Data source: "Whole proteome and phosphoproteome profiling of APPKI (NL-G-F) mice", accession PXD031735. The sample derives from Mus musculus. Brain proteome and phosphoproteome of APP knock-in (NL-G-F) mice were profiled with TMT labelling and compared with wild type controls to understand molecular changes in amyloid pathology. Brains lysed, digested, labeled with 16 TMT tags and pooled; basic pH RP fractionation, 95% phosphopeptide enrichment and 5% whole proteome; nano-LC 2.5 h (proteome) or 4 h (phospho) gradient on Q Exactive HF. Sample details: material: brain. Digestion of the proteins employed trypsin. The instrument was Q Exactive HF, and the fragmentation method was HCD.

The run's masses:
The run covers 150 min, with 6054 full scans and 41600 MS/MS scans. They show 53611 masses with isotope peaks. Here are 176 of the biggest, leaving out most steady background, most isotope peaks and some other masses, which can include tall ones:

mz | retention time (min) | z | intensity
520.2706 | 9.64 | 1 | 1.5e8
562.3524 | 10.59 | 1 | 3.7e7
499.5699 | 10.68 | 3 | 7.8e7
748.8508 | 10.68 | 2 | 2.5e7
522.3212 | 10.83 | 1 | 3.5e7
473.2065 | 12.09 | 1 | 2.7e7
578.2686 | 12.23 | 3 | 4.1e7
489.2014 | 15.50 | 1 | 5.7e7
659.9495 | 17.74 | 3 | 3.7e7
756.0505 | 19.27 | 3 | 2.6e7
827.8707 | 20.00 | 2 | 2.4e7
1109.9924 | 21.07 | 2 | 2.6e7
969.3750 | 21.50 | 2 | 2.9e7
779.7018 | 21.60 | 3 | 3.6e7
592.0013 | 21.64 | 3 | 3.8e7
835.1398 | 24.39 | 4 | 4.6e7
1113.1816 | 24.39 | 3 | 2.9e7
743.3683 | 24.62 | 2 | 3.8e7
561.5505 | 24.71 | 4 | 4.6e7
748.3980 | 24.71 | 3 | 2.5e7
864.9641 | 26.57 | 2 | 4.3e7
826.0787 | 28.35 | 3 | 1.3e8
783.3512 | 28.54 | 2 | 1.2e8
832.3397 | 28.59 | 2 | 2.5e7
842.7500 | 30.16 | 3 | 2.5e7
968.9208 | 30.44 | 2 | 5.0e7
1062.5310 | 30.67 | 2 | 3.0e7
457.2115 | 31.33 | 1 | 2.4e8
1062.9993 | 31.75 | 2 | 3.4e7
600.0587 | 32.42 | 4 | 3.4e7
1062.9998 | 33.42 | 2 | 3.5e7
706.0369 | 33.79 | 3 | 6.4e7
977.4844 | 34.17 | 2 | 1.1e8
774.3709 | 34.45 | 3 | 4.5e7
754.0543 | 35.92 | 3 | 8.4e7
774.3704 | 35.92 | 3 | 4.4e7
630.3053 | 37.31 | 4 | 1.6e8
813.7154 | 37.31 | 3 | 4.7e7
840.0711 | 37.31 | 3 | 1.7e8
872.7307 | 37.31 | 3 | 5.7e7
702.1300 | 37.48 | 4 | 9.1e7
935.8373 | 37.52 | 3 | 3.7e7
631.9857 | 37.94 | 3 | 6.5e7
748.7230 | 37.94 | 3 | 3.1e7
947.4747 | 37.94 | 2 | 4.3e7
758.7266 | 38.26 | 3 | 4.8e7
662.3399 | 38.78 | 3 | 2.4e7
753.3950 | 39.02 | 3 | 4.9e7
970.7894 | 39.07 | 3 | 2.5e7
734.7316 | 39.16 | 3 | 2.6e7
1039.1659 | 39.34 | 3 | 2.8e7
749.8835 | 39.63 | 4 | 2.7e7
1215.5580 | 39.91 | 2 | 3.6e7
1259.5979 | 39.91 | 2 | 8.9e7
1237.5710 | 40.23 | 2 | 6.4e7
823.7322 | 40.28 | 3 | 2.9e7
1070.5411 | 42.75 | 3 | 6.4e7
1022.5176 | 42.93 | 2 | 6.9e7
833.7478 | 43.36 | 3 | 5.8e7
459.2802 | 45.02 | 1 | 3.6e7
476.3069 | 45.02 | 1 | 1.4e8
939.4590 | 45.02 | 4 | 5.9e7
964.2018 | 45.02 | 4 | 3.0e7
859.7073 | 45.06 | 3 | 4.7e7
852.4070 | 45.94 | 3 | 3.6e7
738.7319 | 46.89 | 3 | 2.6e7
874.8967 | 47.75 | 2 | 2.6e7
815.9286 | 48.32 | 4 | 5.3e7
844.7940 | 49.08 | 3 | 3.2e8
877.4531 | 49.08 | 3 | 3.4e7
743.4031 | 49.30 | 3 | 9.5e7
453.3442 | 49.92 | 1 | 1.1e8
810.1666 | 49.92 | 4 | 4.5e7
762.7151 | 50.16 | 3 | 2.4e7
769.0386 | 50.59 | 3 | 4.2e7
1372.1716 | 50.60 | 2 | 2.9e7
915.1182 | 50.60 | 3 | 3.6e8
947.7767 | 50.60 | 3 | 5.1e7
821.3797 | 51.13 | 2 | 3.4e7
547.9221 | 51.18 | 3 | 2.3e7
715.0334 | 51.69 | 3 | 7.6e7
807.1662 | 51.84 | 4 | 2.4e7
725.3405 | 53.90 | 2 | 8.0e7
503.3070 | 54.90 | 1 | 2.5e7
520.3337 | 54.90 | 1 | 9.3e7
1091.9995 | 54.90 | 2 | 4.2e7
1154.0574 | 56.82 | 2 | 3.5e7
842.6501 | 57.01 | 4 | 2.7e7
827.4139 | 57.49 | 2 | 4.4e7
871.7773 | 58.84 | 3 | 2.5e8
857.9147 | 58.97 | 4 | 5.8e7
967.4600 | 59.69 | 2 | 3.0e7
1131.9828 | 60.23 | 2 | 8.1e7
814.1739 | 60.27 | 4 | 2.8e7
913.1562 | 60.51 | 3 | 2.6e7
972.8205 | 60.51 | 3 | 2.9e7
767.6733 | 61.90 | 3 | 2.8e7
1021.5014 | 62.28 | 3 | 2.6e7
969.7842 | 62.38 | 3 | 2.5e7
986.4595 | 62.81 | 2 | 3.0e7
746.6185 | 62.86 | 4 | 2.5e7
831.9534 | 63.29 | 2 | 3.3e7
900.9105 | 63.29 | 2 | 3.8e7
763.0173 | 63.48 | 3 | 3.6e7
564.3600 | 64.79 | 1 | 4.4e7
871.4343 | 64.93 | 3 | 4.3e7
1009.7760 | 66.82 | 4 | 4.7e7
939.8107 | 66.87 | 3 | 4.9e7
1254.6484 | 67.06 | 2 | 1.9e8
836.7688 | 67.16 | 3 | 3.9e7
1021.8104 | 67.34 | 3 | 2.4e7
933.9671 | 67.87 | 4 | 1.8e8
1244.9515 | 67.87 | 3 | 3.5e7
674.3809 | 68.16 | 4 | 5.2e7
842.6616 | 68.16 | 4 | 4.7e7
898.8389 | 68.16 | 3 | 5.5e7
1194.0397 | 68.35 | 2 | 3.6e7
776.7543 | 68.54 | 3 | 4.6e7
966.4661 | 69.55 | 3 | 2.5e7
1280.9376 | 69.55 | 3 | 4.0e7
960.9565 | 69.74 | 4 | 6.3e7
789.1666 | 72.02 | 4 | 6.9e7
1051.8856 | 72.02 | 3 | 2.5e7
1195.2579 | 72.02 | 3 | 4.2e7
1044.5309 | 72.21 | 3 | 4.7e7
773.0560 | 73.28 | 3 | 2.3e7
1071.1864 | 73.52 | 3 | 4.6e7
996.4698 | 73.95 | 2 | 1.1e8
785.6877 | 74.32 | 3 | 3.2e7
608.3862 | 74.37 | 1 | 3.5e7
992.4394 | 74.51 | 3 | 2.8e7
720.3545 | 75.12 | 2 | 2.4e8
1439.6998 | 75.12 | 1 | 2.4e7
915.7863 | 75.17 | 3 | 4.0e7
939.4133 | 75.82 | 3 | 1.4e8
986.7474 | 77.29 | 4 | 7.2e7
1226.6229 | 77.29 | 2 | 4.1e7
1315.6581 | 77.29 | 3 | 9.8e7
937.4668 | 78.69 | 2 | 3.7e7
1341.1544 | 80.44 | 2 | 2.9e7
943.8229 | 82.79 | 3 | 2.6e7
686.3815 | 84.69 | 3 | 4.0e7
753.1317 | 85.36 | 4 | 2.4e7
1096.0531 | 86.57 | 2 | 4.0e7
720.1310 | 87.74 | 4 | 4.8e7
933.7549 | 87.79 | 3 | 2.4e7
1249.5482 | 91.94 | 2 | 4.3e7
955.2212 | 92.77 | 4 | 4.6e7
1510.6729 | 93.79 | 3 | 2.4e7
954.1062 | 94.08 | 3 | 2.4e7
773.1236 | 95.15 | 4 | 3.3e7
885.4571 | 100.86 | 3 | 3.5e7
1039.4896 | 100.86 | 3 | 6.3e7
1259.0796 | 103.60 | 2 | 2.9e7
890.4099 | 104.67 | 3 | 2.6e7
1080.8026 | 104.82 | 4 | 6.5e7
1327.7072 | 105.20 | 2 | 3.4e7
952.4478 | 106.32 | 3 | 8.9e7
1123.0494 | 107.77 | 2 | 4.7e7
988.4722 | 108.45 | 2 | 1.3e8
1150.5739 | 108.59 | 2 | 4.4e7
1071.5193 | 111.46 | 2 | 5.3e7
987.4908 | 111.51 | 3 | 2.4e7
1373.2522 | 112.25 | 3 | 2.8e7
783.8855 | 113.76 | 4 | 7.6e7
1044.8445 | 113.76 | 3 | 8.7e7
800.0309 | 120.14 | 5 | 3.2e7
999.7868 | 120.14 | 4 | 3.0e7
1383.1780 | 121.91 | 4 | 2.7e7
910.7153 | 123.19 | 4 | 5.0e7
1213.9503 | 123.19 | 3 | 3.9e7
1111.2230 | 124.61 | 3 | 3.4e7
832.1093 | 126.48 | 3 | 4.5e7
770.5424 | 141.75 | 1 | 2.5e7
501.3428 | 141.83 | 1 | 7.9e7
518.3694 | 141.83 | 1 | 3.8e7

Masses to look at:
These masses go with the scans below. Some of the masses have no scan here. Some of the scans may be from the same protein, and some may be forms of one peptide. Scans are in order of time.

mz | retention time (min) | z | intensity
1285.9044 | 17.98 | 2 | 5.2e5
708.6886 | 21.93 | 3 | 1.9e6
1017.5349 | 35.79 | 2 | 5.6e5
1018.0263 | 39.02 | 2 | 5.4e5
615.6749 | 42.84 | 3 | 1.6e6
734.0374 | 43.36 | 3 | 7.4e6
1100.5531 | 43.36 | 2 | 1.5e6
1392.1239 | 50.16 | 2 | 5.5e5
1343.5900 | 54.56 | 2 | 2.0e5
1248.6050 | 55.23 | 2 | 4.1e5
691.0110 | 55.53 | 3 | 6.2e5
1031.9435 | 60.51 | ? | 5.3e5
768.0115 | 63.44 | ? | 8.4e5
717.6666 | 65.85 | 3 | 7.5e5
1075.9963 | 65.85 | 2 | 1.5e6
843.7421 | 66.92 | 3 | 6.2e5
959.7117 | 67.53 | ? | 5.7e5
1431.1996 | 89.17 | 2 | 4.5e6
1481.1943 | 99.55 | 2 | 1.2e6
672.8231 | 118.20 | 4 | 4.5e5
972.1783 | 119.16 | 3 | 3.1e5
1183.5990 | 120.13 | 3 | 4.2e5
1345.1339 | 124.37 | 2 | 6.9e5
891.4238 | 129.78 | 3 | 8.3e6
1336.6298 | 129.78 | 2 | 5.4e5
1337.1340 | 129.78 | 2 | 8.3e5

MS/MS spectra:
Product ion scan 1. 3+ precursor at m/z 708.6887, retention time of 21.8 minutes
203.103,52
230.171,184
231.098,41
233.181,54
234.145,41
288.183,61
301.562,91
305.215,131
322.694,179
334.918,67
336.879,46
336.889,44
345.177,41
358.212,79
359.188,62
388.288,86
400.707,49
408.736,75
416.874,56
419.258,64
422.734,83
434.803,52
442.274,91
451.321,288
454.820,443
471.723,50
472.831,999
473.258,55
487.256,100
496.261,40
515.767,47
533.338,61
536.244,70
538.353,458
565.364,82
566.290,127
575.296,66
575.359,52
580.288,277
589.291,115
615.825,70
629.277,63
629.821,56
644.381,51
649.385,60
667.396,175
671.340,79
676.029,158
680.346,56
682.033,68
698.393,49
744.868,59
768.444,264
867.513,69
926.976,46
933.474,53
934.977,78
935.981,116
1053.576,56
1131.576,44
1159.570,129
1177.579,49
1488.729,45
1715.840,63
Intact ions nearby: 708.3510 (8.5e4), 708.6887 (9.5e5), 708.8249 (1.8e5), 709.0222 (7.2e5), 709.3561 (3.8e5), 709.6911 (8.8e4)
Peaks accounted for:
m/z 538.35: y_2
m/z 451.32: y_1
m/z 580.29: b_8-H3PO4++
m/z 768.44: y_4
m/z 322.69: b_3-H3PO4++
m/z 667.40: y_3
m/z 676.03: prec-H3PO4+++
m/z 305.22: tag ion
m/z 1159.57: b_8-H3PO4
m/z 487.26: b_6-H3PO4++
m/z 422.73: b_5-H3PO4++
m/z 358.21: b_4-H3PO4++
m/z 536.24: b_6++
m/z 867.51: y_5
m/z 419.26: b_1
m/z 629.28: b_8++
m/z 288.18: b_2++
m/z 649.39: y_3-H2O
m/z 744.87: b_11-H3PO4++
m/z 1053.58: y_7
m/z 629.82: b_9-H3PO4++
m/z 680.35: b_10-H3PO4++
m/z 575.36: b_2
m/z 203.10: int. TE-CO
m/z 644.38: b_3-H3PO4
m/z 471.72: b_5++
m/z 515.77: b_7-H3PO4++
m/z 1488.73: b_11-H3PO4
m/z 231.10: int. TE
Proposed peptide: (tmtpro)-NRS(ph)AEEGEVTESK(tmtpro) 99%
From: 182 kDa tankyrase-1-binding protein (Tnks1bp1, P58871)

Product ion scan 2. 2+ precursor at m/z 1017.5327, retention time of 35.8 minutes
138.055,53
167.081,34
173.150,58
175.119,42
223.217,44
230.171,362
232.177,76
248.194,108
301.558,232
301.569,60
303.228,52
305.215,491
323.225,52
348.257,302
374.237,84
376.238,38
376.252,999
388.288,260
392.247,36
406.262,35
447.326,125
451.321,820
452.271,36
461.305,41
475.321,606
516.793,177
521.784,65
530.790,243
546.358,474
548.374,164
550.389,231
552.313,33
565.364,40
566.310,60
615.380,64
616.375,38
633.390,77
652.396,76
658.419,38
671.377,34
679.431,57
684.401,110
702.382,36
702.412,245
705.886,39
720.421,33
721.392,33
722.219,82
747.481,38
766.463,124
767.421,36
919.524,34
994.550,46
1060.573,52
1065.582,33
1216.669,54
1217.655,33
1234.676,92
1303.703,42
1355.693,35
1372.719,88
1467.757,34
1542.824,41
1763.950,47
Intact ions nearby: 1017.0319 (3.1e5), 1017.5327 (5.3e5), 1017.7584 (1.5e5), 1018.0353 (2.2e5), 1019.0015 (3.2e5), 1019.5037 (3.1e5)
Peaks accounted for:
m/z 376.25: b_1
m/z 451.32: y_1
m/z 475.32: b_2
m/z 305.22: tag ion
m/z 546.36: b_3
m/z 348.26: a_1
m/z 702.41: b_5-H3PO4
m/z 550.39: y_2
m/z 447.33: a_2
m/z 766.46: y_4
m/z 633.39: b_4
m/z 615.38: b_4-H2O
m/z 679.43: y_3
m/z 994.55: y_6
m/z 1065.58: y_7
Proposed peptide: (tmtpro)-AVASS(ph)PAANNSEVK(tmtpro) via the M+1 peak 98%
From: Calmodulin-regulated spectrin-associated protein 3 (Camsap3, Q80VC9)

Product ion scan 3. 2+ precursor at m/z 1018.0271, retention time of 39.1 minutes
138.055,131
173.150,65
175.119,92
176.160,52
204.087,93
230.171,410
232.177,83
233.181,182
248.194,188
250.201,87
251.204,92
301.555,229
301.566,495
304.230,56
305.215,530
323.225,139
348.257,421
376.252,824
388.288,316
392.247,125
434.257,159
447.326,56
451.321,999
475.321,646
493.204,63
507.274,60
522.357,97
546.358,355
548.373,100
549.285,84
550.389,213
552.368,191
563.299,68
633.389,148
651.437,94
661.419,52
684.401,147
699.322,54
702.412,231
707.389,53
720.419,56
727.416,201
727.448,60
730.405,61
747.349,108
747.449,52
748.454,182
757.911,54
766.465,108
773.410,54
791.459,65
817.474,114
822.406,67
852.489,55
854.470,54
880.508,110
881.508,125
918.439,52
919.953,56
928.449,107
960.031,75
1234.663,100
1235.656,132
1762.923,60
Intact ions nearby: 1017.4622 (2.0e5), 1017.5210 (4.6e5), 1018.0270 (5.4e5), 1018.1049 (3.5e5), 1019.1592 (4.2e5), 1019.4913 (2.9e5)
Peaks accounted for:
m/z 451.32: y_1
m/z 376.25: b_1
m/z 475.32: b_2
m/z 305.22: tag ion
m/z 348.26: a_1
m/z 546.36: b_3
m/z 702.41: b_5-H2O
m/z 550.39: y_2
m/z 748.45: y_4-H3PO4
m/z 633.39: b_4
m/z 817.47: b_6
m/z 720.42: b_5
m/z 447.33: a_2
m/z 661.42: y_3-H2O
Proposed peptide: (tmtpro)-AVASSPAANN(deam)S(ph)EVK(tmtpro) via the M+1 peak 55% / (tmtpro)-AVASSPAAN(deam)NS(ph)EVK(tmtpro) via the M+1 peak 15% / (tmtpro)-AVASS(ph)PAANNSEVK(tmtpro) via the M+2 peak 15%
From: Calmodulin-regulated spectrin-associated protein 3 (Camsap3, Q80VC9)

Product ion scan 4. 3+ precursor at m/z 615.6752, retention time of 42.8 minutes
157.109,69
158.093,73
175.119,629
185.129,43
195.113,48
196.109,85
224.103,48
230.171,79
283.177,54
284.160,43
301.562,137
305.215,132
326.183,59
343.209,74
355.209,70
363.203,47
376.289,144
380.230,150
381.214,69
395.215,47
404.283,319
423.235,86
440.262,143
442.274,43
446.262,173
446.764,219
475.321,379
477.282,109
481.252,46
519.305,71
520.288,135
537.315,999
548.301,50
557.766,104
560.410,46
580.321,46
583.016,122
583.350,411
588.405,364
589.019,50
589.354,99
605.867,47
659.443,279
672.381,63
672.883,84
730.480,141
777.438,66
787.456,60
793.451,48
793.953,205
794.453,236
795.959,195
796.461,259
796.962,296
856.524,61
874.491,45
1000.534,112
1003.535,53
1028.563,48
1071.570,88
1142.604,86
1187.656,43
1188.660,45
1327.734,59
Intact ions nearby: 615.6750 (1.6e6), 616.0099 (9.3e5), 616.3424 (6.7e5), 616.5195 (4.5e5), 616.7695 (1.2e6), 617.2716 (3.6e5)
Peaks accounted for:
m/z 537.32: y_5
m/z 175.12: y_1
m/z 475.32: b_2
m/z 588.41: b_3
m/z 404.28: b_1
m/z 659.44: b_4
m/z 446.26: y_8++
m/z 376.29: a_1
m/z 440.26: y_4
m/z 730.48: b_5
m/z 520.29: y_5-NH3
m/z 305.22: tag ion
m/z 583.02: prec-H3PO4+++
m/z 423.24: y_4-NH3
m/z 672.88: y_14-H3PO4++ M+1
m/z 343.21: y_3
m/z 158.09: y_1-NH3
m/z 355.21: int. PTR
m/z 157.11: y_1-H2O
m/z 777.44: y_7-NH3
m/z 672.38: y_14-H3PO4++
m/z 856.52: b_7-H3PO4
m/z 326.18: y_3-NH3
m/z 195.11: int. PP
m/z 605.87: b_10-H3PO4++
m/z 363.20: int. PPPA
m/z 580.32: y_12-H3PO4++
m/z 481.25: y_14+++
m/z 560.41: a_3
m/z 874.49: y_8-NH3
m/z 185.13: int. AL
Proposed peptide: (tmtpro)-VALAAGS(ph)PTRPPPAR 99%
From: Apical junction component 1 homolog (Ajm1, A2AJA9)

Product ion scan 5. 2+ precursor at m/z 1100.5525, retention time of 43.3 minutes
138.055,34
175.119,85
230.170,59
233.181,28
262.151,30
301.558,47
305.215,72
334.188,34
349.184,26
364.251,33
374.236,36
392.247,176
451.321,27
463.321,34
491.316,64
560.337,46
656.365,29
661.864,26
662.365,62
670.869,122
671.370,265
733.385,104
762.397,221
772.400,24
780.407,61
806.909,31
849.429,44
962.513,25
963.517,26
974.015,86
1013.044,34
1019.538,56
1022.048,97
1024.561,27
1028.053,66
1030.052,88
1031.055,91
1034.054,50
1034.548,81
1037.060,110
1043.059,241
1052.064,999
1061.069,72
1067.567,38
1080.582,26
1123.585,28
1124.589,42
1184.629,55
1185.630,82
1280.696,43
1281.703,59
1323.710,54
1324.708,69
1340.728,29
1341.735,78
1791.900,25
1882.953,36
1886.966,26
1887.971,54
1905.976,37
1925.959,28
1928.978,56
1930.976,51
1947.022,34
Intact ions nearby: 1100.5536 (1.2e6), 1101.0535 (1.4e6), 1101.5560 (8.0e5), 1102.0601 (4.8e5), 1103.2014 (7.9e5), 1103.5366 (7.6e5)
Peaks accounted for:
m/z 762.40: b_5-H3PO4
m/z 392.25: b_1
m/z 670.87: y_13++
m/z 733.39: y_7
m/z 175.12: y_1
m/z 305.22: tag ion
m/z 1324.71: y_13-NH3 M+1
m/z 491.32: b_2
m/z 1019.54: b_8-H3PO4
m/z 1323.71: y_13-NH3
m/z 560.34: b_3-H3PO4
m/z 849.43: b_6-H3PO4
m/z 463.32: a_2
m/z 364.25: a_1
m/z 262.15: y_2
m/z 1340.73: y_13
m/z 1123.59: y_11-NH3
m/z 661.86: y_13-H2O++
m/z 963.52: b_7-H3PO4 M+1
m/z 349.18: y_3
m/z 962.51: b_7-H3PO4
Proposed peptide: (tmtpro)-SVS(ph)SDSLGPPRPVSTSSR 75% / (tmtpro)-SVSS(ph)DSLGPPRPVSTSSR 15%
Positional isomers that this scan does not fully resolve.
From: Calmodulin-regulated spectrin-associated protein 3 (Camsap3, Q80VC9)

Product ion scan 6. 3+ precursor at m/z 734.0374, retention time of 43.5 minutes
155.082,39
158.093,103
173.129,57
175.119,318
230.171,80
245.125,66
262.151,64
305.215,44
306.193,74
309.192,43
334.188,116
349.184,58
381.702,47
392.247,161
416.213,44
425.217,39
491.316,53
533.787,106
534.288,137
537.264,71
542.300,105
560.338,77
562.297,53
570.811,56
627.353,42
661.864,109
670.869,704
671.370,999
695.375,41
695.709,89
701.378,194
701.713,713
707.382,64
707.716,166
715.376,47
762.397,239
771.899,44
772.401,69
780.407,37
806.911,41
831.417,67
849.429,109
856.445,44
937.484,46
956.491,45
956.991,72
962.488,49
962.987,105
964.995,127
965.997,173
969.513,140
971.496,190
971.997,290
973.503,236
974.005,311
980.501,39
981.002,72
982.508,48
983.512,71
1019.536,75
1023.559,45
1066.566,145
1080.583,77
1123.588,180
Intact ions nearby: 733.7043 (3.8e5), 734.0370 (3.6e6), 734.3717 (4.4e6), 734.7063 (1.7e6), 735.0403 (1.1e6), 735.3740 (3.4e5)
Peaks accounted for:
m/z 671.37: y_13++ M+1
m/z 670.87: y_13++
m/z 175.12: y_1
m/z 762.40: b_5-H3PO4
m/z 701.38: prec-H3PO4+++
m/z 1123.59: y_11-NH3
m/z 392.25: b_1
m/z 1066.57: y_10-NH3
m/z 969.51: y_9-NH3
m/z 534.29: y_10-NH3++ M+1
m/z 661.86: y_13-H2O++
m/z 849.43: b_6-H3PO4
m/z 533.79: y_10-NH3++
m/z 542.30: y_10++
m/z 158.09: y_1-NH3
m/z 560.34: b_3-H3PO4
m/z 1019.54: b_8-H3PO4
m/z 537.26: y_5
m/z 772.40: y_15++ M+1
m/z 245.13: y_2-NH3
m/z 262.15: y_2
m/z 349.18: y_3
m/z 570.81: y_11++
m/z 491.32: b_2
m/z 562.30: y_11-NH3++
m/z 715.38: y_7-H2O
m/z 771.90: y_15++
m/z 305.22: tag ion
m/z 627.35: y_12++
Proposed peptide: (tmtpro)-SVS(ph)SDSLGPPRPVSTSSR 95%
From: Calmodulin-regulated spectrin-associated protein 3 (Camsap3, Q80VC9)

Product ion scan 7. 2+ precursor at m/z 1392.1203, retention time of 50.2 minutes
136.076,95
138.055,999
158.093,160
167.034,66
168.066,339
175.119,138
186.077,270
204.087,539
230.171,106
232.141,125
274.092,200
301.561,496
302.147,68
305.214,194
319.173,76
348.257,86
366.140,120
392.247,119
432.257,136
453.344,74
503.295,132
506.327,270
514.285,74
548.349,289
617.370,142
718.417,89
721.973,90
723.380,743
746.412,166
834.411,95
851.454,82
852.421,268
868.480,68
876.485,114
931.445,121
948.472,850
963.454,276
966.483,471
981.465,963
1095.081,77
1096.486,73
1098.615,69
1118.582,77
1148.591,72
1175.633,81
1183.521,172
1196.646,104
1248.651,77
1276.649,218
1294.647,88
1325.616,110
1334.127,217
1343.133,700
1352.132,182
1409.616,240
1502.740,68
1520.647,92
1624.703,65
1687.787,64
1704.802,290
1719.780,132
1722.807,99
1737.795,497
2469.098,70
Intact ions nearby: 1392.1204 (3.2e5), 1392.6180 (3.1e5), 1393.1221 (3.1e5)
Peaks accounted for:
m/z 981.47: y_9
m/z 948.47: b_6-H2O
m/z 723.38: y_7
m/z 1343.13: prec-H3PO4++
m/z 966.48: b_6
m/z 1704.80: b_13-H3PO4
m/z 548.35: b_2
m/z 963.45: y_9-H2O
m/z 852.42: y_8
m/z 1409.62: y_13
m/z 1276.65: b_9-H3PO4
m/z 305.21: tag ion
m/z 1183.52: y_11
m/z 746.41: b_4-H2O
m/z 158.09: y_1-NH3
m/z 617.37: b_3-H2O
m/z 175.12: y_1
m/z 432.26: y_4
m/z 503.30: y_5
m/z 1719.78: y_16-H3PO4
m/z 232.14: y_2
m/z 392.25: b_1
m/z 136.08: immonium Y
m/z 1520.65: y_14-NH3
m/z 851.45: b_5
m/z 319.17: y_3
m/z 1096.49: y_10
m/z 1148.59: b_8-H3PO4
m/z 1502.74: b_11-H3PO4
m/z 302.15: y_3-NH3
Proposed peptide: (tmtpro)-SRSESDLS(ph)QPESDEEGYALSGR 55% / (tmtpro)-SRS(ph)ESDLSQPESDEEGYALSGR 40% / (tmtpro)-SRSES(ph)DLSQPESDEEGYALSGR 5%
Positional isomers that this scan does not fully resolve.
From: HECT-type E3 ubiquitin transferase (Herc1, E9PZP8)

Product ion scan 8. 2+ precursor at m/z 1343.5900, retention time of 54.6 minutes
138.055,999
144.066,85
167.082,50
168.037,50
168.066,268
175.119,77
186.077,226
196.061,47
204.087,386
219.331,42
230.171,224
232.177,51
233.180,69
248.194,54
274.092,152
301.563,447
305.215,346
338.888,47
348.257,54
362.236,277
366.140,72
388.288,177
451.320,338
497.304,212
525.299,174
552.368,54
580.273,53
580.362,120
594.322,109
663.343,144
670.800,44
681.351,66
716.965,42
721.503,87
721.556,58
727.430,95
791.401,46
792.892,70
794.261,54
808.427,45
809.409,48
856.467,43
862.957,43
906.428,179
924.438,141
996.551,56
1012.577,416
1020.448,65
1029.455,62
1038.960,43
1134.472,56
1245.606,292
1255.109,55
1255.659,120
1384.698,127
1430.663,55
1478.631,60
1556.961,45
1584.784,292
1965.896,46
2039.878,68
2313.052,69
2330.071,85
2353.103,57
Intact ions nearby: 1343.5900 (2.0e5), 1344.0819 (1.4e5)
Peaks accounted for:
m/z 1012.58: y_5
m/z 305.22: tag ion
m/z 451.32: y_1
m/z 1584.78: y_10
m/z 362.24: b_1
m/z 497.30: a_2
m/z 525.30: b_2
m/z 1384.70: y_8
m/z 580.36: y_2
m/z 1255.66: y_7
m/z 594.32: b_3-H3PO4
m/z 727.43: y_3
m/z 792.89: y_10++
m/z 856.47: y_4
Proposed peptide: (tmtpro)-GYS(ph)S(ph)QDAEEQDREFEK(tmtpro) 99%
From: 182 kDa tankyrase-1-binding protein (Tnks1bp1, P58871)

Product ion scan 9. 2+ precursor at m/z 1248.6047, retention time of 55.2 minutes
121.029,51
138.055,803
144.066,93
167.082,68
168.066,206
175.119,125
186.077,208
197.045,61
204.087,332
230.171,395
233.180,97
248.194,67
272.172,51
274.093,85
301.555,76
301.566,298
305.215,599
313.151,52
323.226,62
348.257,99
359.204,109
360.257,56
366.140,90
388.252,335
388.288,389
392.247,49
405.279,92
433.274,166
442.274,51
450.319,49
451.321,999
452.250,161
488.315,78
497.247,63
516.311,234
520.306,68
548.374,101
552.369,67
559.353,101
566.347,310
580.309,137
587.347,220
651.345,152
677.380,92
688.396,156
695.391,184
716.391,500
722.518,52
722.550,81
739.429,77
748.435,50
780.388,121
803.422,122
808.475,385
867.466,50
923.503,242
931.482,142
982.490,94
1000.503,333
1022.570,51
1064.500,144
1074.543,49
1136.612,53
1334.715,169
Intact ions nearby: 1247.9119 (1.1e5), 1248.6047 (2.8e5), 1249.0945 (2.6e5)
Peaks accounted for:
m/z 451.32: y_1
m/z 305.22: tag ion
m/z 716.39: b_4-CH4SO
m/z 808.48: y_4
m/z 566.35: y_2
m/z 923.50: y_5
m/z 516.31: b_2-CH4SO
m/z 587.35: b_3-CH4SO
m/z 695.39: y_3
m/z 1334.72: y_9
m/z 452.25: b_1
m/z 651.35: b_3
m/z 1064.50: b_7-H3PO4
m/z 931.48: b_6-CH4SO
m/z 580.31: b_2
m/z 803.42: b_5-CH4SO
m/z 780.39: b_4
m/z 677.38: y_3-H2O
m/z 1136.61: y_7
m/z 313.15: int. PTN
m/z 1022.57: y_6
Proposed peptide: (tmtpro)-M(ox)QAESQS(ph)PTNVDLEDK(tmtpro) 60% / (tmtpro)-M(ox)QAES(ph)QSPTNVDLEDK(tmtpro) 25%
Positional isomers that this scan does not fully resolve.
From: 182 kDa tankyrase-1-binding protein (Tnks1bp1, P58871)

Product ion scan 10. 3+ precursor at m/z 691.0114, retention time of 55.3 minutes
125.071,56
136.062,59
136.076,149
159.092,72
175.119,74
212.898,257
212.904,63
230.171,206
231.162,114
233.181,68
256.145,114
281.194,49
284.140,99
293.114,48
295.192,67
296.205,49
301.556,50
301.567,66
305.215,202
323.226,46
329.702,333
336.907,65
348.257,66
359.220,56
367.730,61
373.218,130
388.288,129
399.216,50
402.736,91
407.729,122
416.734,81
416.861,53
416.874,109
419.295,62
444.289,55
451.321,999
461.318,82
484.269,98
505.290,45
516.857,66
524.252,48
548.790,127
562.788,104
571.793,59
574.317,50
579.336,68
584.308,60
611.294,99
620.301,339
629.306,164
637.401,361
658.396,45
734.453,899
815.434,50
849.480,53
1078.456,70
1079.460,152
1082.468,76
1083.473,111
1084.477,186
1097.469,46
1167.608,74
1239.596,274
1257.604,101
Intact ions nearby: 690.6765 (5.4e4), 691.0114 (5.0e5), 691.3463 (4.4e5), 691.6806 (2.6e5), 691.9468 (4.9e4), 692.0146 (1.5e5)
Peaks accounted for:
m/z 451.32: y_1
m/z 734.45: y_3
m/z 637.40: y_2
m/z 620.30: b_8-H3PO4++
m/z 329.70: b_3-H3PO4++
m/z 1239.60: b_8-H3PO4
m/z 305.22: tag ion
m/z 136.08: immonium Y
m/z 373.22: b_4-H3PO4++
m/z 256.15: int. PW-CO
m/z 231.16: b_1++
m/z 562.79: b_7-H3PO4++
m/z 284.14: int. PW
m/z 461.32: b_1
m/z 416.73: b_5-H3PO4++
m/z 159.09: immonium W
m/z 295.19: b_2++
m/z 367.73: y_3++
m/z 359.22: y_3-NH3++
m/z 849.48: y_4
m/z 293.11: int. YE
m/z 658.40: b_3-H3PO4
Proposed peptide: (tmtpro)-RQS(ph)SSYEDPWK(tmtpro) 95%
From: RalBP1-associated Eps domain-containing protein 1 (Reps1, O54916)

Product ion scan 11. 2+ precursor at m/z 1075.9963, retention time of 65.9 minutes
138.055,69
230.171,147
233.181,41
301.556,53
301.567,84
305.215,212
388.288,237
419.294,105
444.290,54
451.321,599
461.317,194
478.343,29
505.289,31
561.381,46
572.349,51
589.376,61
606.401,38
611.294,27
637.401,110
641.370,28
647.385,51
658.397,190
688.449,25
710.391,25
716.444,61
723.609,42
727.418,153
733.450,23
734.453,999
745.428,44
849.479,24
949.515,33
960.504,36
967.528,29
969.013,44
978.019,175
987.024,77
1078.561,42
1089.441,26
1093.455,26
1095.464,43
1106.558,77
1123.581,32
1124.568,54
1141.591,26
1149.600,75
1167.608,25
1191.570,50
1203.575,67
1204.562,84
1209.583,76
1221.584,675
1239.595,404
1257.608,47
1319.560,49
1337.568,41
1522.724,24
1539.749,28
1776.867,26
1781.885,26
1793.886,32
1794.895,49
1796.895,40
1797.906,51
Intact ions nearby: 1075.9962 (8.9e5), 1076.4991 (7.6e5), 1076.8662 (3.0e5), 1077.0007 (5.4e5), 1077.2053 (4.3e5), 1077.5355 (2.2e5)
Compared with scan 10, the neutral mass is about 79.97 Da heavier. Recurring here: that scan's b_1, y_1, y_2, y_3 and y_4.
Peaks accounted for:
m/z 734.45: y_3
m/z 451.32: y_1
m/z 305.22: tag ion
m/z 461.32: b_1
m/z 658.40: b_3-H3PO4
m/z 637.40: y_2
m/z 589.38: b_2
m/z 716.44: y_3-H2O
m/z 1124.57: y_6-NH3
m/z 572.35: b_2-NH3
m/z 1319.56: b_8-H3PO4
m/z 561.38: a_2
m/z 745.43: b_4-H3PO4
m/z 960.50: y_5-H2O
m/z 1123.58: y_6-H2O
m/z 1141.59: y_6
m/z 849.48: y_4
Proposed peptide: (tmtpro)-RQS(ph)SS(ph)YEDPWK(tmtpro) 60% / (tmtpro)-RQSS(ph)S(ph)YEDPWK(tmtpro) 35%
Positional isomers that this scan does not fully resolve.
From: RalBP1-associated Eps domain-containing protein 1 (Reps1, O54916)

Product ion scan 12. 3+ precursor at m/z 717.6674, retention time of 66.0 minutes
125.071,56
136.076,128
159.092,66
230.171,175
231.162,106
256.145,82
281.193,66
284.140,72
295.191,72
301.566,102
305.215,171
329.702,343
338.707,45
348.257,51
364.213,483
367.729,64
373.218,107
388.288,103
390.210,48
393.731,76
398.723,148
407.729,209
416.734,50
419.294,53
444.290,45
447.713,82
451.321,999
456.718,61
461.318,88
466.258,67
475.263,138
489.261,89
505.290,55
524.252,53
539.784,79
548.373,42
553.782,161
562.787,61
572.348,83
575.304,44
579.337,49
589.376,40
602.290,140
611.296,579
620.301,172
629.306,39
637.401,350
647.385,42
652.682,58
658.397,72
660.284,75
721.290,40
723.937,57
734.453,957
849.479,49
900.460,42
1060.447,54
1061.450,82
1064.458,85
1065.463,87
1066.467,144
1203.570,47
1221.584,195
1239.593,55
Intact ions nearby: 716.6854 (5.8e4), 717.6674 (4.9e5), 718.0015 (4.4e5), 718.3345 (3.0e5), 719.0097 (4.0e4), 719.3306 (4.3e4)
Peaks accounted for:
m/z 451.32: y_1
m/z 734.45: y_3
m/z 637.40: y_2
m/z 329.70: b_3-H3PO4++
m/z 305.22: tag ion
m/z 136.08: immonium Y
m/z 373.22: b_4-H3PO4++
m/z 231.16: b_1++
m/z 461.32: b_1
m/z 572.35: b_2-NH3
m/z 256.15: int. PW-CO
m/z 660.28: b_8-H3PO4++
m/z 295.19: b_2++
m/z 284.14: int. PW
m/z 658.40: b_3-H3PO4
m/z 159.09: immonium W
m/z 367.73: y_3++
m/z 456.72: b_5-H3PO4++
m/z 562.79: y_6-NH3++
m/z 416.73: y_4-NH3++
m/z 849.48: y_4
m/z 589.38: b_2
Proposed peptide: (tmtpro)-RQS(ph)SS(ph)YEDPWK(tmtpro) 40% / (tmtpro)-RQS(ph)SSY(ph)EDPWK(tmtpro) 40% / (tmtpro)-RQSS(ph)SY(ph)EDPWK(tmtpro) 10% / (tmtpro)-RQSS(ph)S(ph)YEDPWK(tmtpro) 10%
Positional isomers that this scan does not fully resolve.
From: RalBP1-associated Eps domain-containing protein 1 (Reps1, O54916)

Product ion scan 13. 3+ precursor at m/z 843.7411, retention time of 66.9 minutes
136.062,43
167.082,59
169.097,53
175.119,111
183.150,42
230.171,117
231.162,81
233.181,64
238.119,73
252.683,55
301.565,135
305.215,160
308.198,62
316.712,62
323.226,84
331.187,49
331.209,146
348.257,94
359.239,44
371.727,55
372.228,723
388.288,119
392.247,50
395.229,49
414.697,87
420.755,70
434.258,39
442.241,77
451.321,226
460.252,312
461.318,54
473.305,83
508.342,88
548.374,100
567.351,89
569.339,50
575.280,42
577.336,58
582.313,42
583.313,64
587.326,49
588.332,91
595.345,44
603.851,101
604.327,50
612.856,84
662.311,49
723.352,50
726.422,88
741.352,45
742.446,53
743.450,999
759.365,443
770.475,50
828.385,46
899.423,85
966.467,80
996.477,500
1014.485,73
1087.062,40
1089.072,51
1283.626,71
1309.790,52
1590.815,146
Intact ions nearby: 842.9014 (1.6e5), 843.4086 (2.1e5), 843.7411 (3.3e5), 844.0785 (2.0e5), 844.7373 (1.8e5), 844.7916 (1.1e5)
Peaks accounted for:
m/z 743.45: b_4-H3PO4
m/z 372.23: b_4-H3PO4++
m/z 996.48: y_10-H3PO4
m/z 759.37: y_7
m/z 460.25: y_4
m/z 305.22: tag ion
m/z 1590.82: y_16-H3PO4
m/z 331.21: y_3
m/z 175.12: y_1
m/z 414.70: y_8-H3PO4++
m/z 899.42: y_9-H3PO4
m/z 612.86: b_9-H3PO4++
m/z 231.16: b_1++
m/z 442.24: y_4-H2O
m/z 1283.63: y_13-H3PO4
m/z 420.76: b_5-H3PO4++
m/z 308.20: int. PPI
m/z 461.32: b_1
m/z 169.10: int. PA
m/z 569.34: b_8-H3PO4++
m/z 395.23: int. PPIS
m/z 662.31: y_6
m/z 828.39: y_8-H3PO4
m/z 741.35: y_7-H2O
m/z 595.35: int. PPISSL
m/z 575.28: y_5
Proposed peptide: (tmtpro)-RAQT(ph)PPISSLPAS(ph)PSDEVGR 99%
From: HECT-type E3 ubiquitin transferase (Herc1, E9PZP8)

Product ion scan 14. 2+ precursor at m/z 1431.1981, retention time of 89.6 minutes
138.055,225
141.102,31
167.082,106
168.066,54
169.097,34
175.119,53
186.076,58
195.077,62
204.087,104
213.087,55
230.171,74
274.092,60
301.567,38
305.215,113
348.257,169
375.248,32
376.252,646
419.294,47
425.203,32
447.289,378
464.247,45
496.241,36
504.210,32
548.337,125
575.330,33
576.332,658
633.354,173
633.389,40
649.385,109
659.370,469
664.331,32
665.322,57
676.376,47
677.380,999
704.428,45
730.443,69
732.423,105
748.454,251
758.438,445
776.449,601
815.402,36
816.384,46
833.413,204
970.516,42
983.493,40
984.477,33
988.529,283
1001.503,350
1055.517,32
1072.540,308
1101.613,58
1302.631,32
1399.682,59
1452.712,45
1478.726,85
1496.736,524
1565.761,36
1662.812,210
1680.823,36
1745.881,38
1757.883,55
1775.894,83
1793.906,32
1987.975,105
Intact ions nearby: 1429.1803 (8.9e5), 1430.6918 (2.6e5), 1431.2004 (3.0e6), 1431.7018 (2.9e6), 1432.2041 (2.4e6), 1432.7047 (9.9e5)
Peaks accounted for:
m/z 677.38: b_4
m/z 576.33: b_3
m/z 376.25: b_1
m/z 776.45: b_5
m/z 1496.74: y_15
m/z 659.37: b_4-H2O
m/z 758.44: b_5-H2O
m/z 447.29: b_2
m/z 1001.50: y_10
m/z 1072.54: y_11
m/z 988.53: b_7
m/z 748.45: a_5
m/z 1662.81: y_17-H3PO4
m/z 833.41: y_8
m/z 348.26: a_1
m/z 548.34: a_3
m/z 305.22: tag ion
m/z 649.39: a_4
m/z 1987.98: y_20-H3PO4
m/z 1478.73: y_15-H2O
m/z 1775.89: y_18-H3PO4
m/z 1399.68: y_14
m/z 1101.61: b_8
m/z 665.32: y_6
m/z 213.09: int. PD
m/z 175.12: y_1
m/z 419.29: a_2
m/z 816.38: y_8-NH3
m/z 464.25: y_4
m/z 970.52: b_7-H2O
m/z 983.49: y_10-H2O
m/z 815.40: y_8-H2O
m/z 496.24: int. PPTEA
m/z 1565.76: y_16-H3PO4
m/z 169.10: int. AP
m/z 984.48: y_10-NH3
m/z 425.20: int. PPTE
m/z 1055.52: y_11-NH3
m/z 1302.63: y_13
m/z 141.10: int. AP-CO
Proposed peptide: (tmtpro)-AAETVPDLPS(ph)PPTEAPAPASNTSTR 99%
From: TOM1-like protein 2 (Tom1l2, Q5SRX1)

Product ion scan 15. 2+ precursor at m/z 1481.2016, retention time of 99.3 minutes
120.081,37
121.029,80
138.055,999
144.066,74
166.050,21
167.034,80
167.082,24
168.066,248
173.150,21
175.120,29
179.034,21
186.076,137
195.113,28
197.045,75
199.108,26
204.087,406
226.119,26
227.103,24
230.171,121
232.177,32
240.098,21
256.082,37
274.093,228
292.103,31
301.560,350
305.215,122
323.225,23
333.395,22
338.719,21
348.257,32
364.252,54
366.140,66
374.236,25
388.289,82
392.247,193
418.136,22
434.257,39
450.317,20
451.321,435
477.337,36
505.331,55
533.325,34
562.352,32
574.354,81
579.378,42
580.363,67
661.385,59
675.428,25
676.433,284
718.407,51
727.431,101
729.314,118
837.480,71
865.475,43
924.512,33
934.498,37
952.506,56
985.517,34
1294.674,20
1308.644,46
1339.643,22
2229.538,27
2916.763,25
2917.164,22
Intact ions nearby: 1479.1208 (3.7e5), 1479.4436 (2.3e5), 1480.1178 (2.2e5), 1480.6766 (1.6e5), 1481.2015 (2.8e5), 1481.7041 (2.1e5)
Peaks accounted for:
m/z 451.32: y_1
m/z 392.25: b_1
m/z 305.22: tag ion
m/z 727.43: y_3
m/z 574.35: b_3-H3PO4
m/z 580.36: y_2
m/z 661.39: b_4-H3PO4
m/z 952.51: b_7-H3PO4
m/z 505.33: b_2
m/z 364.25: a_1
m/z 718.41: b_5-H3PO4
m/z 865.48: b_6-H3PO4
m/z 120.08: immonium F
m/z 477.34: a_2
m/z 985.52: y_5
m/z 562.35: y_2-H2O
m/z 1339.64: y_8-NH3
Proposed peptide: (tmtpro)-SLS(ph)SGFSPEEAQQQDEEFEK(tmtpro) via the M+1 peak 65% / (tmtpro)-SLSS(ph)GFSPEEAQQQDEEFEK(tmtpro) via the M+1 peak 15% / (tmtpro)-SLSSGFS(ph)PEEAQQQDEEFEK(tmtpro) via the M+1 peak 5%
Positional isomers that this scan does not fully resolve.
From: 182 kDa tankyrase-1-binding protein (Tnks1bp1, P58871)

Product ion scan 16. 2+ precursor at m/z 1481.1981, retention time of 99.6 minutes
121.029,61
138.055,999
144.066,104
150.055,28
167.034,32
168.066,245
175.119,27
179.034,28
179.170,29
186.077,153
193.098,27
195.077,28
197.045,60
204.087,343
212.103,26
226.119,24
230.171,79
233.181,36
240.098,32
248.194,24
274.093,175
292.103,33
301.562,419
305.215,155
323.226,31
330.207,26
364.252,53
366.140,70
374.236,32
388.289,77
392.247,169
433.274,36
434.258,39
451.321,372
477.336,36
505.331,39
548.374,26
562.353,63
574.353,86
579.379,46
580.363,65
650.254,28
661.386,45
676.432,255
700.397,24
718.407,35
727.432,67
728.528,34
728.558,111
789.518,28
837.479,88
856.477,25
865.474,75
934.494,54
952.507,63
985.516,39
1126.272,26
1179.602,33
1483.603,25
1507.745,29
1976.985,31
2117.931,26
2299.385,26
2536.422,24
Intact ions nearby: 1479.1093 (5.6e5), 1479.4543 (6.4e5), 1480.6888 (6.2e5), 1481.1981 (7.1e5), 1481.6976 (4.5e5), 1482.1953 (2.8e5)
Peaks accounted for:
m/z 451.32: y_1
m/z 392.25: b_1
m/z 305.22: tag ion
m/z 574.35: b_3-H3PO4
m/z 865.47: b_6-H3PO4
m/z 727.43: y_3
m/z 580.36: y_2
m/z 562.35: y_2-H2O
m/z 952.51: b_7-H3PO4
m/z 364.25: a_1
m/z 661.39: b_4-H3PO4
m/z 505.33: b_2
m/z 985.52: y_5
m/z 477.34: a_2
m/z 718.41: b_5-H3PO4
m/z 856.48: y_4
Proposed peptide: (tmtpro)-SLS(ph)SGFSPEEAQQQDEEFEK(tmtpro) via the M+1 peak 75% / (tmtpro)-SLSS(ph)GFSPEEAQQQDEEFEK(tmtpro) via the M+1 peak 15% / (tmtpro)-SLSSGFS(ph)PEEAQQQDEEFEK(tmtpro) via the M+1 peak 5%
Positional isomers that this scan does not fully resolve.
From: 182 kDa tankyrase-1-binding protein (Tnks1bp1, P58871)

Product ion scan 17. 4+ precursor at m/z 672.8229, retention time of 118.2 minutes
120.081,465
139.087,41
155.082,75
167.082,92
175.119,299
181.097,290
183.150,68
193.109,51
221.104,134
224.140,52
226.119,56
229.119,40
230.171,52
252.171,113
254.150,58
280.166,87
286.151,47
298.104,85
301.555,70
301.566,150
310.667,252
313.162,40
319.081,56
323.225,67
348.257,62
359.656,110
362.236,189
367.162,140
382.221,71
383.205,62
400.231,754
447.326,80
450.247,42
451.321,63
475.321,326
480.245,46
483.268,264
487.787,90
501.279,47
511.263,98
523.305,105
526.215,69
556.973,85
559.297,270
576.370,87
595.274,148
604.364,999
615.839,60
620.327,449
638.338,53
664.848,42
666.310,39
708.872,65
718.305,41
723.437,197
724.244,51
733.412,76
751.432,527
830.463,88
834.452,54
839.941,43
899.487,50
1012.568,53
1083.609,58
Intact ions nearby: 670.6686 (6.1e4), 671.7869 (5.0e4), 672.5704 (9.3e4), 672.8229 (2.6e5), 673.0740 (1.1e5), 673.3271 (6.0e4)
Peaks accounted for:
m/z 604.36: b_3
m/z 400.23: y_3
m/z 751.43: b_4
m/z 120.08: immonium F
m/z 620.33: y_5-H3PO4
m/z 475.32: b_2
m/z 175.12: y_1
m/z 483.27: y_4-H3PO4
m/z 310.67: y_5-H3PO4++
m/z 723.44: a_4
m/z 362.24: b_1
m/z 359.66: y_5++
m/z 576.37: a_3
m/z 447.33: a_2
m/z 382.22: y_3-H2O
m/z 383.21: y_3-NH3
m/z 319.08: int. HT(ph)
m/z 226.12: int. PQ
m/z 286.15: y_2-NH3
m/z 718.31: y_5
m/z 229.12: int. DL
Proposed peptide: (tmtpro)-GIEFPM(ox)ADLDALS(ph)PIHT(ph)PQR 90%
From: TOM1-like protein 2 (Tom1l2, Q5SRX1)

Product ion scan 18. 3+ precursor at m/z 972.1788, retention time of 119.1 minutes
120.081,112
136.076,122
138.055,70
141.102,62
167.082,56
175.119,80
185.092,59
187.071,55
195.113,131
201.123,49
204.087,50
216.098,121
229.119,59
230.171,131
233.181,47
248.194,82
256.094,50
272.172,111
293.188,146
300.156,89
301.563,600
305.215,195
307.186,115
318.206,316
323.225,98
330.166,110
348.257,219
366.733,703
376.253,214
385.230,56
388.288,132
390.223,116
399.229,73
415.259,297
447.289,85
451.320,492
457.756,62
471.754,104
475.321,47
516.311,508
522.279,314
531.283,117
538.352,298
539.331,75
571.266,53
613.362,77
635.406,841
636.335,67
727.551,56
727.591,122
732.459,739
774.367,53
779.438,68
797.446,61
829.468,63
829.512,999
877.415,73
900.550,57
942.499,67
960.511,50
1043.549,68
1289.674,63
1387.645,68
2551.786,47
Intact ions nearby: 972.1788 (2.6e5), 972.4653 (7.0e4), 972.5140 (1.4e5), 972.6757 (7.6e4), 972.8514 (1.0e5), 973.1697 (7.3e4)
Peaks accounted for:
m/z 829.51: y_5
m/z 635.41: y_3
m/z 732.46: y_4
m/z 366.73: y_4++
m/z 516.31: b_3-H3PO4
m/z 451.32: y_1
m/z 318.21: y_3++
m/z 538.35: y_2
m/z 415.26: y_5++
m/z 348.26: a_1
m/z 376.25: b_1
m/z 305.22: tag ion
m/z 195.11: int. PP
m/z 136.08: immonium Y
m/z 216.10: int. SQ
m/z 330.17: int. TLD
m/z 300.16: int. LGE
m/z 447.29: b_2
m/z 613.36: b_4-H3PO4
m/z 877.42: b_6-H2O
m/z 1387.65: b_10
m/z 1289.67: b_10-H3PO4
m/z 797.45: b_6-H3PO4
m/z 229.12: int. LD
m/z 185.09: int. PS
m/z 900.55: y_6
m/z 167.08: int. PS-H2O
m/z 187.07: int. GE
m/z 960.51: b_7-H3PO4
m/z 201.12: int. LD-CO
Proposed peptide: (tmtpro)-AAS(ph)PPSYTLDLGESQLAPPPSK(tmtpro) 99%
From: Striatin-interacting proteins 2 (Strip2, Q8C9H6)

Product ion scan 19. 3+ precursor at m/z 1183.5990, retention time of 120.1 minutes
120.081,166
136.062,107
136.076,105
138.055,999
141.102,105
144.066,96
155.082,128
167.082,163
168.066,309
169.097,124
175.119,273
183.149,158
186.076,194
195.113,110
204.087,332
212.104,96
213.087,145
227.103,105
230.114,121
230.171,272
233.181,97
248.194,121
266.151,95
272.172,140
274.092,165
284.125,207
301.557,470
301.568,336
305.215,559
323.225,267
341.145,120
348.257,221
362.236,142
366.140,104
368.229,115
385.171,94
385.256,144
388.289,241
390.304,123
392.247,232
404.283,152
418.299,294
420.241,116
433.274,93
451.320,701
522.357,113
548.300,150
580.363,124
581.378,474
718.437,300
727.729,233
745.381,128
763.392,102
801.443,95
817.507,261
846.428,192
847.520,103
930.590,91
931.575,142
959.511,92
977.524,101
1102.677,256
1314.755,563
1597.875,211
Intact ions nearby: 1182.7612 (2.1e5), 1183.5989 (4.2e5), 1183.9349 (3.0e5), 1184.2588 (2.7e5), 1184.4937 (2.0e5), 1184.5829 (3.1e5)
Peaks accounted for:
m/z 1314.76: y_12
m/z 305.22: tag ion
m/z 581.38: y_5
m/z 718.44: y_6
m/z 175.12: y_1
m/z 817.51: y_7
m/z 1102.68: y_10
m/z 392.25: b_1
m/z 1597.88: y_15
m/z 284.13: int. PAD
m/z 120.08: immonium F
m/z 548.30: b_3-H3PO4
m/z 385.26: y_3
m/z 368.23: y_3-NH3
m/z 763.39: b_5-H3PO4
m/z 977.52: b_7-H3PO4
m/z 385.17: int. PDTA
m/z 930.59: y_8
Proposed peptide: (tmtpro)-SSS(ph)SQTLTQFDSNIAPADPDTAIVHPVPIR 25% / (tmtpro)-SSSSQT(ph)LTQFDSNIAPADPDTAIVHPVPIR 20% / (tmtpro)-SS(ph)SSQTLTQFDSNIAPADPDTAIVHPVPIR 20% / (tmtpro)-SSSS(ph)QTLTQFDSNIAPADPDTAIVHPVPIR 15%
Positional isomers that this scan does not fully resolve.
From: RalBP1-associated Eps domain-containing protein 1 (Reps1, O54916)

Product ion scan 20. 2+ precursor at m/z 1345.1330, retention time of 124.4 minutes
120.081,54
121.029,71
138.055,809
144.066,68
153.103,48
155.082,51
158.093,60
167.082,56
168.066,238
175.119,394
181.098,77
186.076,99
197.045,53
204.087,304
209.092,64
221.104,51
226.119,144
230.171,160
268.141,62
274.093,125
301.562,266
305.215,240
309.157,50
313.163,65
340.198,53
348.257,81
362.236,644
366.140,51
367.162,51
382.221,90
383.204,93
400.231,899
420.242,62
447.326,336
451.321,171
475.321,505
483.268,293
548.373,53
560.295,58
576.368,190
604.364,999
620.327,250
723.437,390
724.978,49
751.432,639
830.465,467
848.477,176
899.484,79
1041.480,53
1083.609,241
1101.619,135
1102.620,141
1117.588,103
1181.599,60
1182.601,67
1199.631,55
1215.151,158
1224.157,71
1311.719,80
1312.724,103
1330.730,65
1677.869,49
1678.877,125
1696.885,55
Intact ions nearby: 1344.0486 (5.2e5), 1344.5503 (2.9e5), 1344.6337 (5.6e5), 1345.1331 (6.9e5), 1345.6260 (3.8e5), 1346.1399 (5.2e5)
Peaks accounted for:
m/z 604.36: b_3
m/z 400.23: y_3
m/z 362.24: b_1
m/z 751.43: b_4
m/z 475.32: b_2
m/z 175.12: y_1
m/z 723.44: a_4
m/z 447.33: a_2
m/z 483.27: y_4-H3PO4
m/z 620.33: y_5-H3PO4
m/z 305.22: tag ion
m/z 576.37: a_3
m/z 226.12: int. PQ
m/z 1117.59: b_8-CH4SO
m/z 383.20: y_3-NH3
m/z 382.22: y_3-H2O
m/z 158.09: y_1-NH3
m/z 120.08: immonium F
Proposed peptide: (tmtpro)-GIEFPM(ox)ADLDALS(ph)PIHT(ph)PQR via the M+1 peak 99%
From: TOM1-like protein 2 (Tom1l2, Q5SRX1)

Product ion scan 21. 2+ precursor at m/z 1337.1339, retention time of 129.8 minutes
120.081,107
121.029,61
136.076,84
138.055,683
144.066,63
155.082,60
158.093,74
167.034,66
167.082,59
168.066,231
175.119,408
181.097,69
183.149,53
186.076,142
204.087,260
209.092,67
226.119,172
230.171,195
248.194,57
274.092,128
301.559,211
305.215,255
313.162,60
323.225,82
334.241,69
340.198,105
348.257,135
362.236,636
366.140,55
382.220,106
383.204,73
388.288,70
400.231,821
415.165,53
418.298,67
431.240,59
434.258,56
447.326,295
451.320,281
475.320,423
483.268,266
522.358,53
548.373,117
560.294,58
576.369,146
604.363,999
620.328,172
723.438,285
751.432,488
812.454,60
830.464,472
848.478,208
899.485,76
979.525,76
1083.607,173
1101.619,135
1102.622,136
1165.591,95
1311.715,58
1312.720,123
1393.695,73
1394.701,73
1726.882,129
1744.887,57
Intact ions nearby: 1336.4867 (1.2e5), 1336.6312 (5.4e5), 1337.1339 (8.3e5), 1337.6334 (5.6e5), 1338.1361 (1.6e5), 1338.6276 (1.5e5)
Peaks accounted for:
m/z 604.36: b_3
m/z 400.23: y_3
m/z 362.24: b_1
m/z 751.43: b_4
m/z 475.32: b_2
m/z 175.12: y_1
m/z 447.33: a_2
m/z 723.44: a_4
m/z 483.27: y_4-H3PO4
m/z 305.22: tag ion
m/z 848.48: b_5
m/z 226.12: int. PQ
m/z 620.33: y_5-H3PO4
m/z 576.37: a_3
m/z 120.08: immonium F
m/z 382.22: y_3-H2O
m/z 1165.59: b_8
m/z 979.53: b_6
m/z 158.09: y_1-NH3
m/z 1394.70: b_10 M+1
m/z 383.20: y_3-NH3
m/z 1393.70: b_10
m/z 334.24: a_1
m/z 415.17: int. PMAD
Proposed peptide: (tmtpro)-GIEFPMADLDALS(ph)PIHT(ph)PQR via the M+1 peak 99%
From: TOM1-like protein 2 (Tom1l2, Q5SRX1)

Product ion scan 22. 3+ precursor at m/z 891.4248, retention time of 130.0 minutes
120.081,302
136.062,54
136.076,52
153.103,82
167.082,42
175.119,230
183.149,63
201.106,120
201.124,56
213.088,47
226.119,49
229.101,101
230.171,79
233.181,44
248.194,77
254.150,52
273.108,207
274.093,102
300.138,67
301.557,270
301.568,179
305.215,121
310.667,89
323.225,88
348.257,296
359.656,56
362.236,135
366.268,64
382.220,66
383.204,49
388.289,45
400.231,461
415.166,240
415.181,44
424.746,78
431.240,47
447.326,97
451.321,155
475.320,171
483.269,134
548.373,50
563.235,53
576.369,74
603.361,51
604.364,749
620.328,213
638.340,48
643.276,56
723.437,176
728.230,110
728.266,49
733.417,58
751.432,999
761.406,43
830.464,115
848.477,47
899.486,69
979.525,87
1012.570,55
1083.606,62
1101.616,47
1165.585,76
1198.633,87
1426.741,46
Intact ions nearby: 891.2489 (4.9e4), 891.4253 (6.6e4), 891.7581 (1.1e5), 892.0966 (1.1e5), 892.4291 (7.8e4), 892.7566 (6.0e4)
Against scan 17, the neutral mass is about 16.01 Da lighter. Shared peaks include scan 17's b_1, b_2, b_3, b_4, y_1, y_3 and y_5++.
Peaks accounted for:
m/z 751.43: b_4
m/z 604.36: b_3
m/z 400.23: y_3
m/z 120.08: immonium F
m/z 415.17: int. PMAD
m/z 175.12: y_1
m/z 620.33: y_5-H3PO4
m/z 723.44: a_4
m/z 475.32: b_2
m/z 362.24: b_1
m/z 483.27: y_4-H3PO4
m/z 305.22: tag ion
m/z 201.11: int. PM-CO
m/z 229.10: int. PM
m/z 447.33: a_2
m/z 310.67: y_5-H3PO4++
m/z 979.53: b_6
m/z 1165.59: b_8
m/z 576.37: a_3
m/z 300.14: int. PMA
m/z 382.22: y_3-H2O
m/z 733.42: b_4-H2O
m/z 643.28: int. PMADLD
m/z 359.66: y_5++
m/z 563.24: y_4-H2O
m/z 226.12: int. PQ
m/z 383.20: y_3-NH3
m/z 848.48: b_5
m/z 415.18: int. ADLD
Proposed peptide: (tmtpro)-GIEFPMADLDALS(ph)PIHT(ph)PQR 99%
From: TOM1-like protein 2 (Tom1l2, Q5SRX1)

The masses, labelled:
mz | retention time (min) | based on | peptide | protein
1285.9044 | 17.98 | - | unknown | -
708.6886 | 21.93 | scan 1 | (tmtpro)-NRS(ph)AEEGEVTESK(tmtpro) | Tnks1bp1
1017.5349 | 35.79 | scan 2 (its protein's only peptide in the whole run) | (tmtpro)-AVASS(ph)PAANNSEVK(tmtpro) via the M+1 peak | Camsap3 (rests on one peptide)
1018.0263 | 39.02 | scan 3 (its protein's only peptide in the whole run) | (tmtpro)-AVASSPAANN(deam)S(ph)EVK(tmtpro) via the M+1 peak (modification uncertain) | Camsap3 (rests on one peptide)
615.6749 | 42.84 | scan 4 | (tmtpro)-VALAAGS(ph)PTRPPPAR | Ajm1
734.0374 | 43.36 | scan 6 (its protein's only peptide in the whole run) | (tmtpro)-SVS(ph)SDSLGPPRPVSTSSR | Camsap3 (rests on one peptide)
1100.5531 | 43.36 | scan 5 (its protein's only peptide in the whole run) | (tmtpro)-SVS(ph)SDSLGPPRPVSTSSR (site uncertain) | Camsap3 (rests on one peptide)
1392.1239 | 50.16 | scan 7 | (tmtpro)-SRSESDLS(ph)QPESDEEGYALSGR (site uncertain) | Herc1
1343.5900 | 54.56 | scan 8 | (tmtpro)-GYS(ph)S(ph)QDAEEQDREFEK(tmtpro) | Tnks1bp1
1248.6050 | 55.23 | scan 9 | (tmtpro)-M(ox)QAESQS(ph)PTNVDLEDK(tmtpro) (site uncertain) | Tnks1bp1
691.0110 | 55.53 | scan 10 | (tmtpro)-RQS(ph)SSYEDPWK(tmtpro) | Reps1
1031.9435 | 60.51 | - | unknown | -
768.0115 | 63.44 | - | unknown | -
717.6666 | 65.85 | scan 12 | (tmtpro)-RQS(ph)SS(ph)YEDPWK(tmtpro) (site uncertain) | Reps1
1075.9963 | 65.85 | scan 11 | (tmtpro)-RQS(ph)SS(ph)YEDPWK(tmtpro) (site uncertain) | Reps1
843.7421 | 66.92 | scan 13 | (tmtpro)-RAQT(ph)PPISSLPAS(ph)PSDEVGR | Herc1
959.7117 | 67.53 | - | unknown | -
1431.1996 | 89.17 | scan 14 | (tmtpro)-AAETVPDLPS(ph)PPTEAPAPASNTSTR | Tom1l2
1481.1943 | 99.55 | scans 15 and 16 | (tmtpro)-SLS(ph)SGFSPEEAQQQDEEFEK(tmtpro) via the M+1 peak (site uncertain) | Tnks1bp1
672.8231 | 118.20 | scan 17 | (tmtpro)-GIEFPM(ox)ADLDALS(ph)PIHT(ph)PQR | Tom1l2
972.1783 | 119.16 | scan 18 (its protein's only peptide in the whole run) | (tmtpro)-AAS(ph)PPSYTLDLGESQLAPPPSK(tmtpro) | Strip2 (rests on one peptide)
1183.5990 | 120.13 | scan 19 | (tmtpro)-SSS(ph)SQTLTQFDSNIAPADPDTAIVHPVPIR (site uncertain) | Reps1
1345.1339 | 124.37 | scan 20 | (tmtpro)-GIEFPM(ox)ADLDALS(ph)PIHT(ph)PQR via the M+1 peak | Tom1l2
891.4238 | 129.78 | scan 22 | (tmtpro)-GIEFPMADLDALS(ph)PIHT(ph)PQR | Tom1l2
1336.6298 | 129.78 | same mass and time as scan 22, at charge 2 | (tmtpro)-GIEFPMADLDALS(ph)PIHT(ph)PQR | Tom1l2
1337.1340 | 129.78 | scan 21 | (tmtpro)-GIEFPMADLDALS(ph)PIHT(ph)PQR via the M+1 peak | Tom1l2

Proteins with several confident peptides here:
- Scans 1, 8, 9, 15 and 16: 4 peptides of 182 kDa tankyrase-1-binding protein (Tnks1bp1, P58871). These scans cover residues 909-924, 974-993, 1057-1072 and 1655-1667 of its 1720 residues.
- Scans 2, 3, 5 and 6: 2 peptides of Calmodulin-regulated spectrin-associated protein 3 (Camsap3, Q80VC9). These scans cover residues 429-446 and 551-564 of its 1252 residues.
- Scans 7 and 13: 2 peptides of HECT-type E3 ubiquitin transferase (Herc1, E9PZP8). These scans cover residues 1510-1531 and 2696-2715 of its 4859 residues.
- Scans 10, 11, 12 and 19: 2 peptides of RalBP1-associated Eps domain-containing protein 1 (Reps1, O54916). These scans cover residues 270-280 and 428-457 of its 795 residues.
- Scans 14, 17, 20, 21 and 22: 2 peptides of TOM1-like protein 2 (Tom1l2, Q5SRX1). These scans cover residues 148-167 and 470-494 of its 507 residues.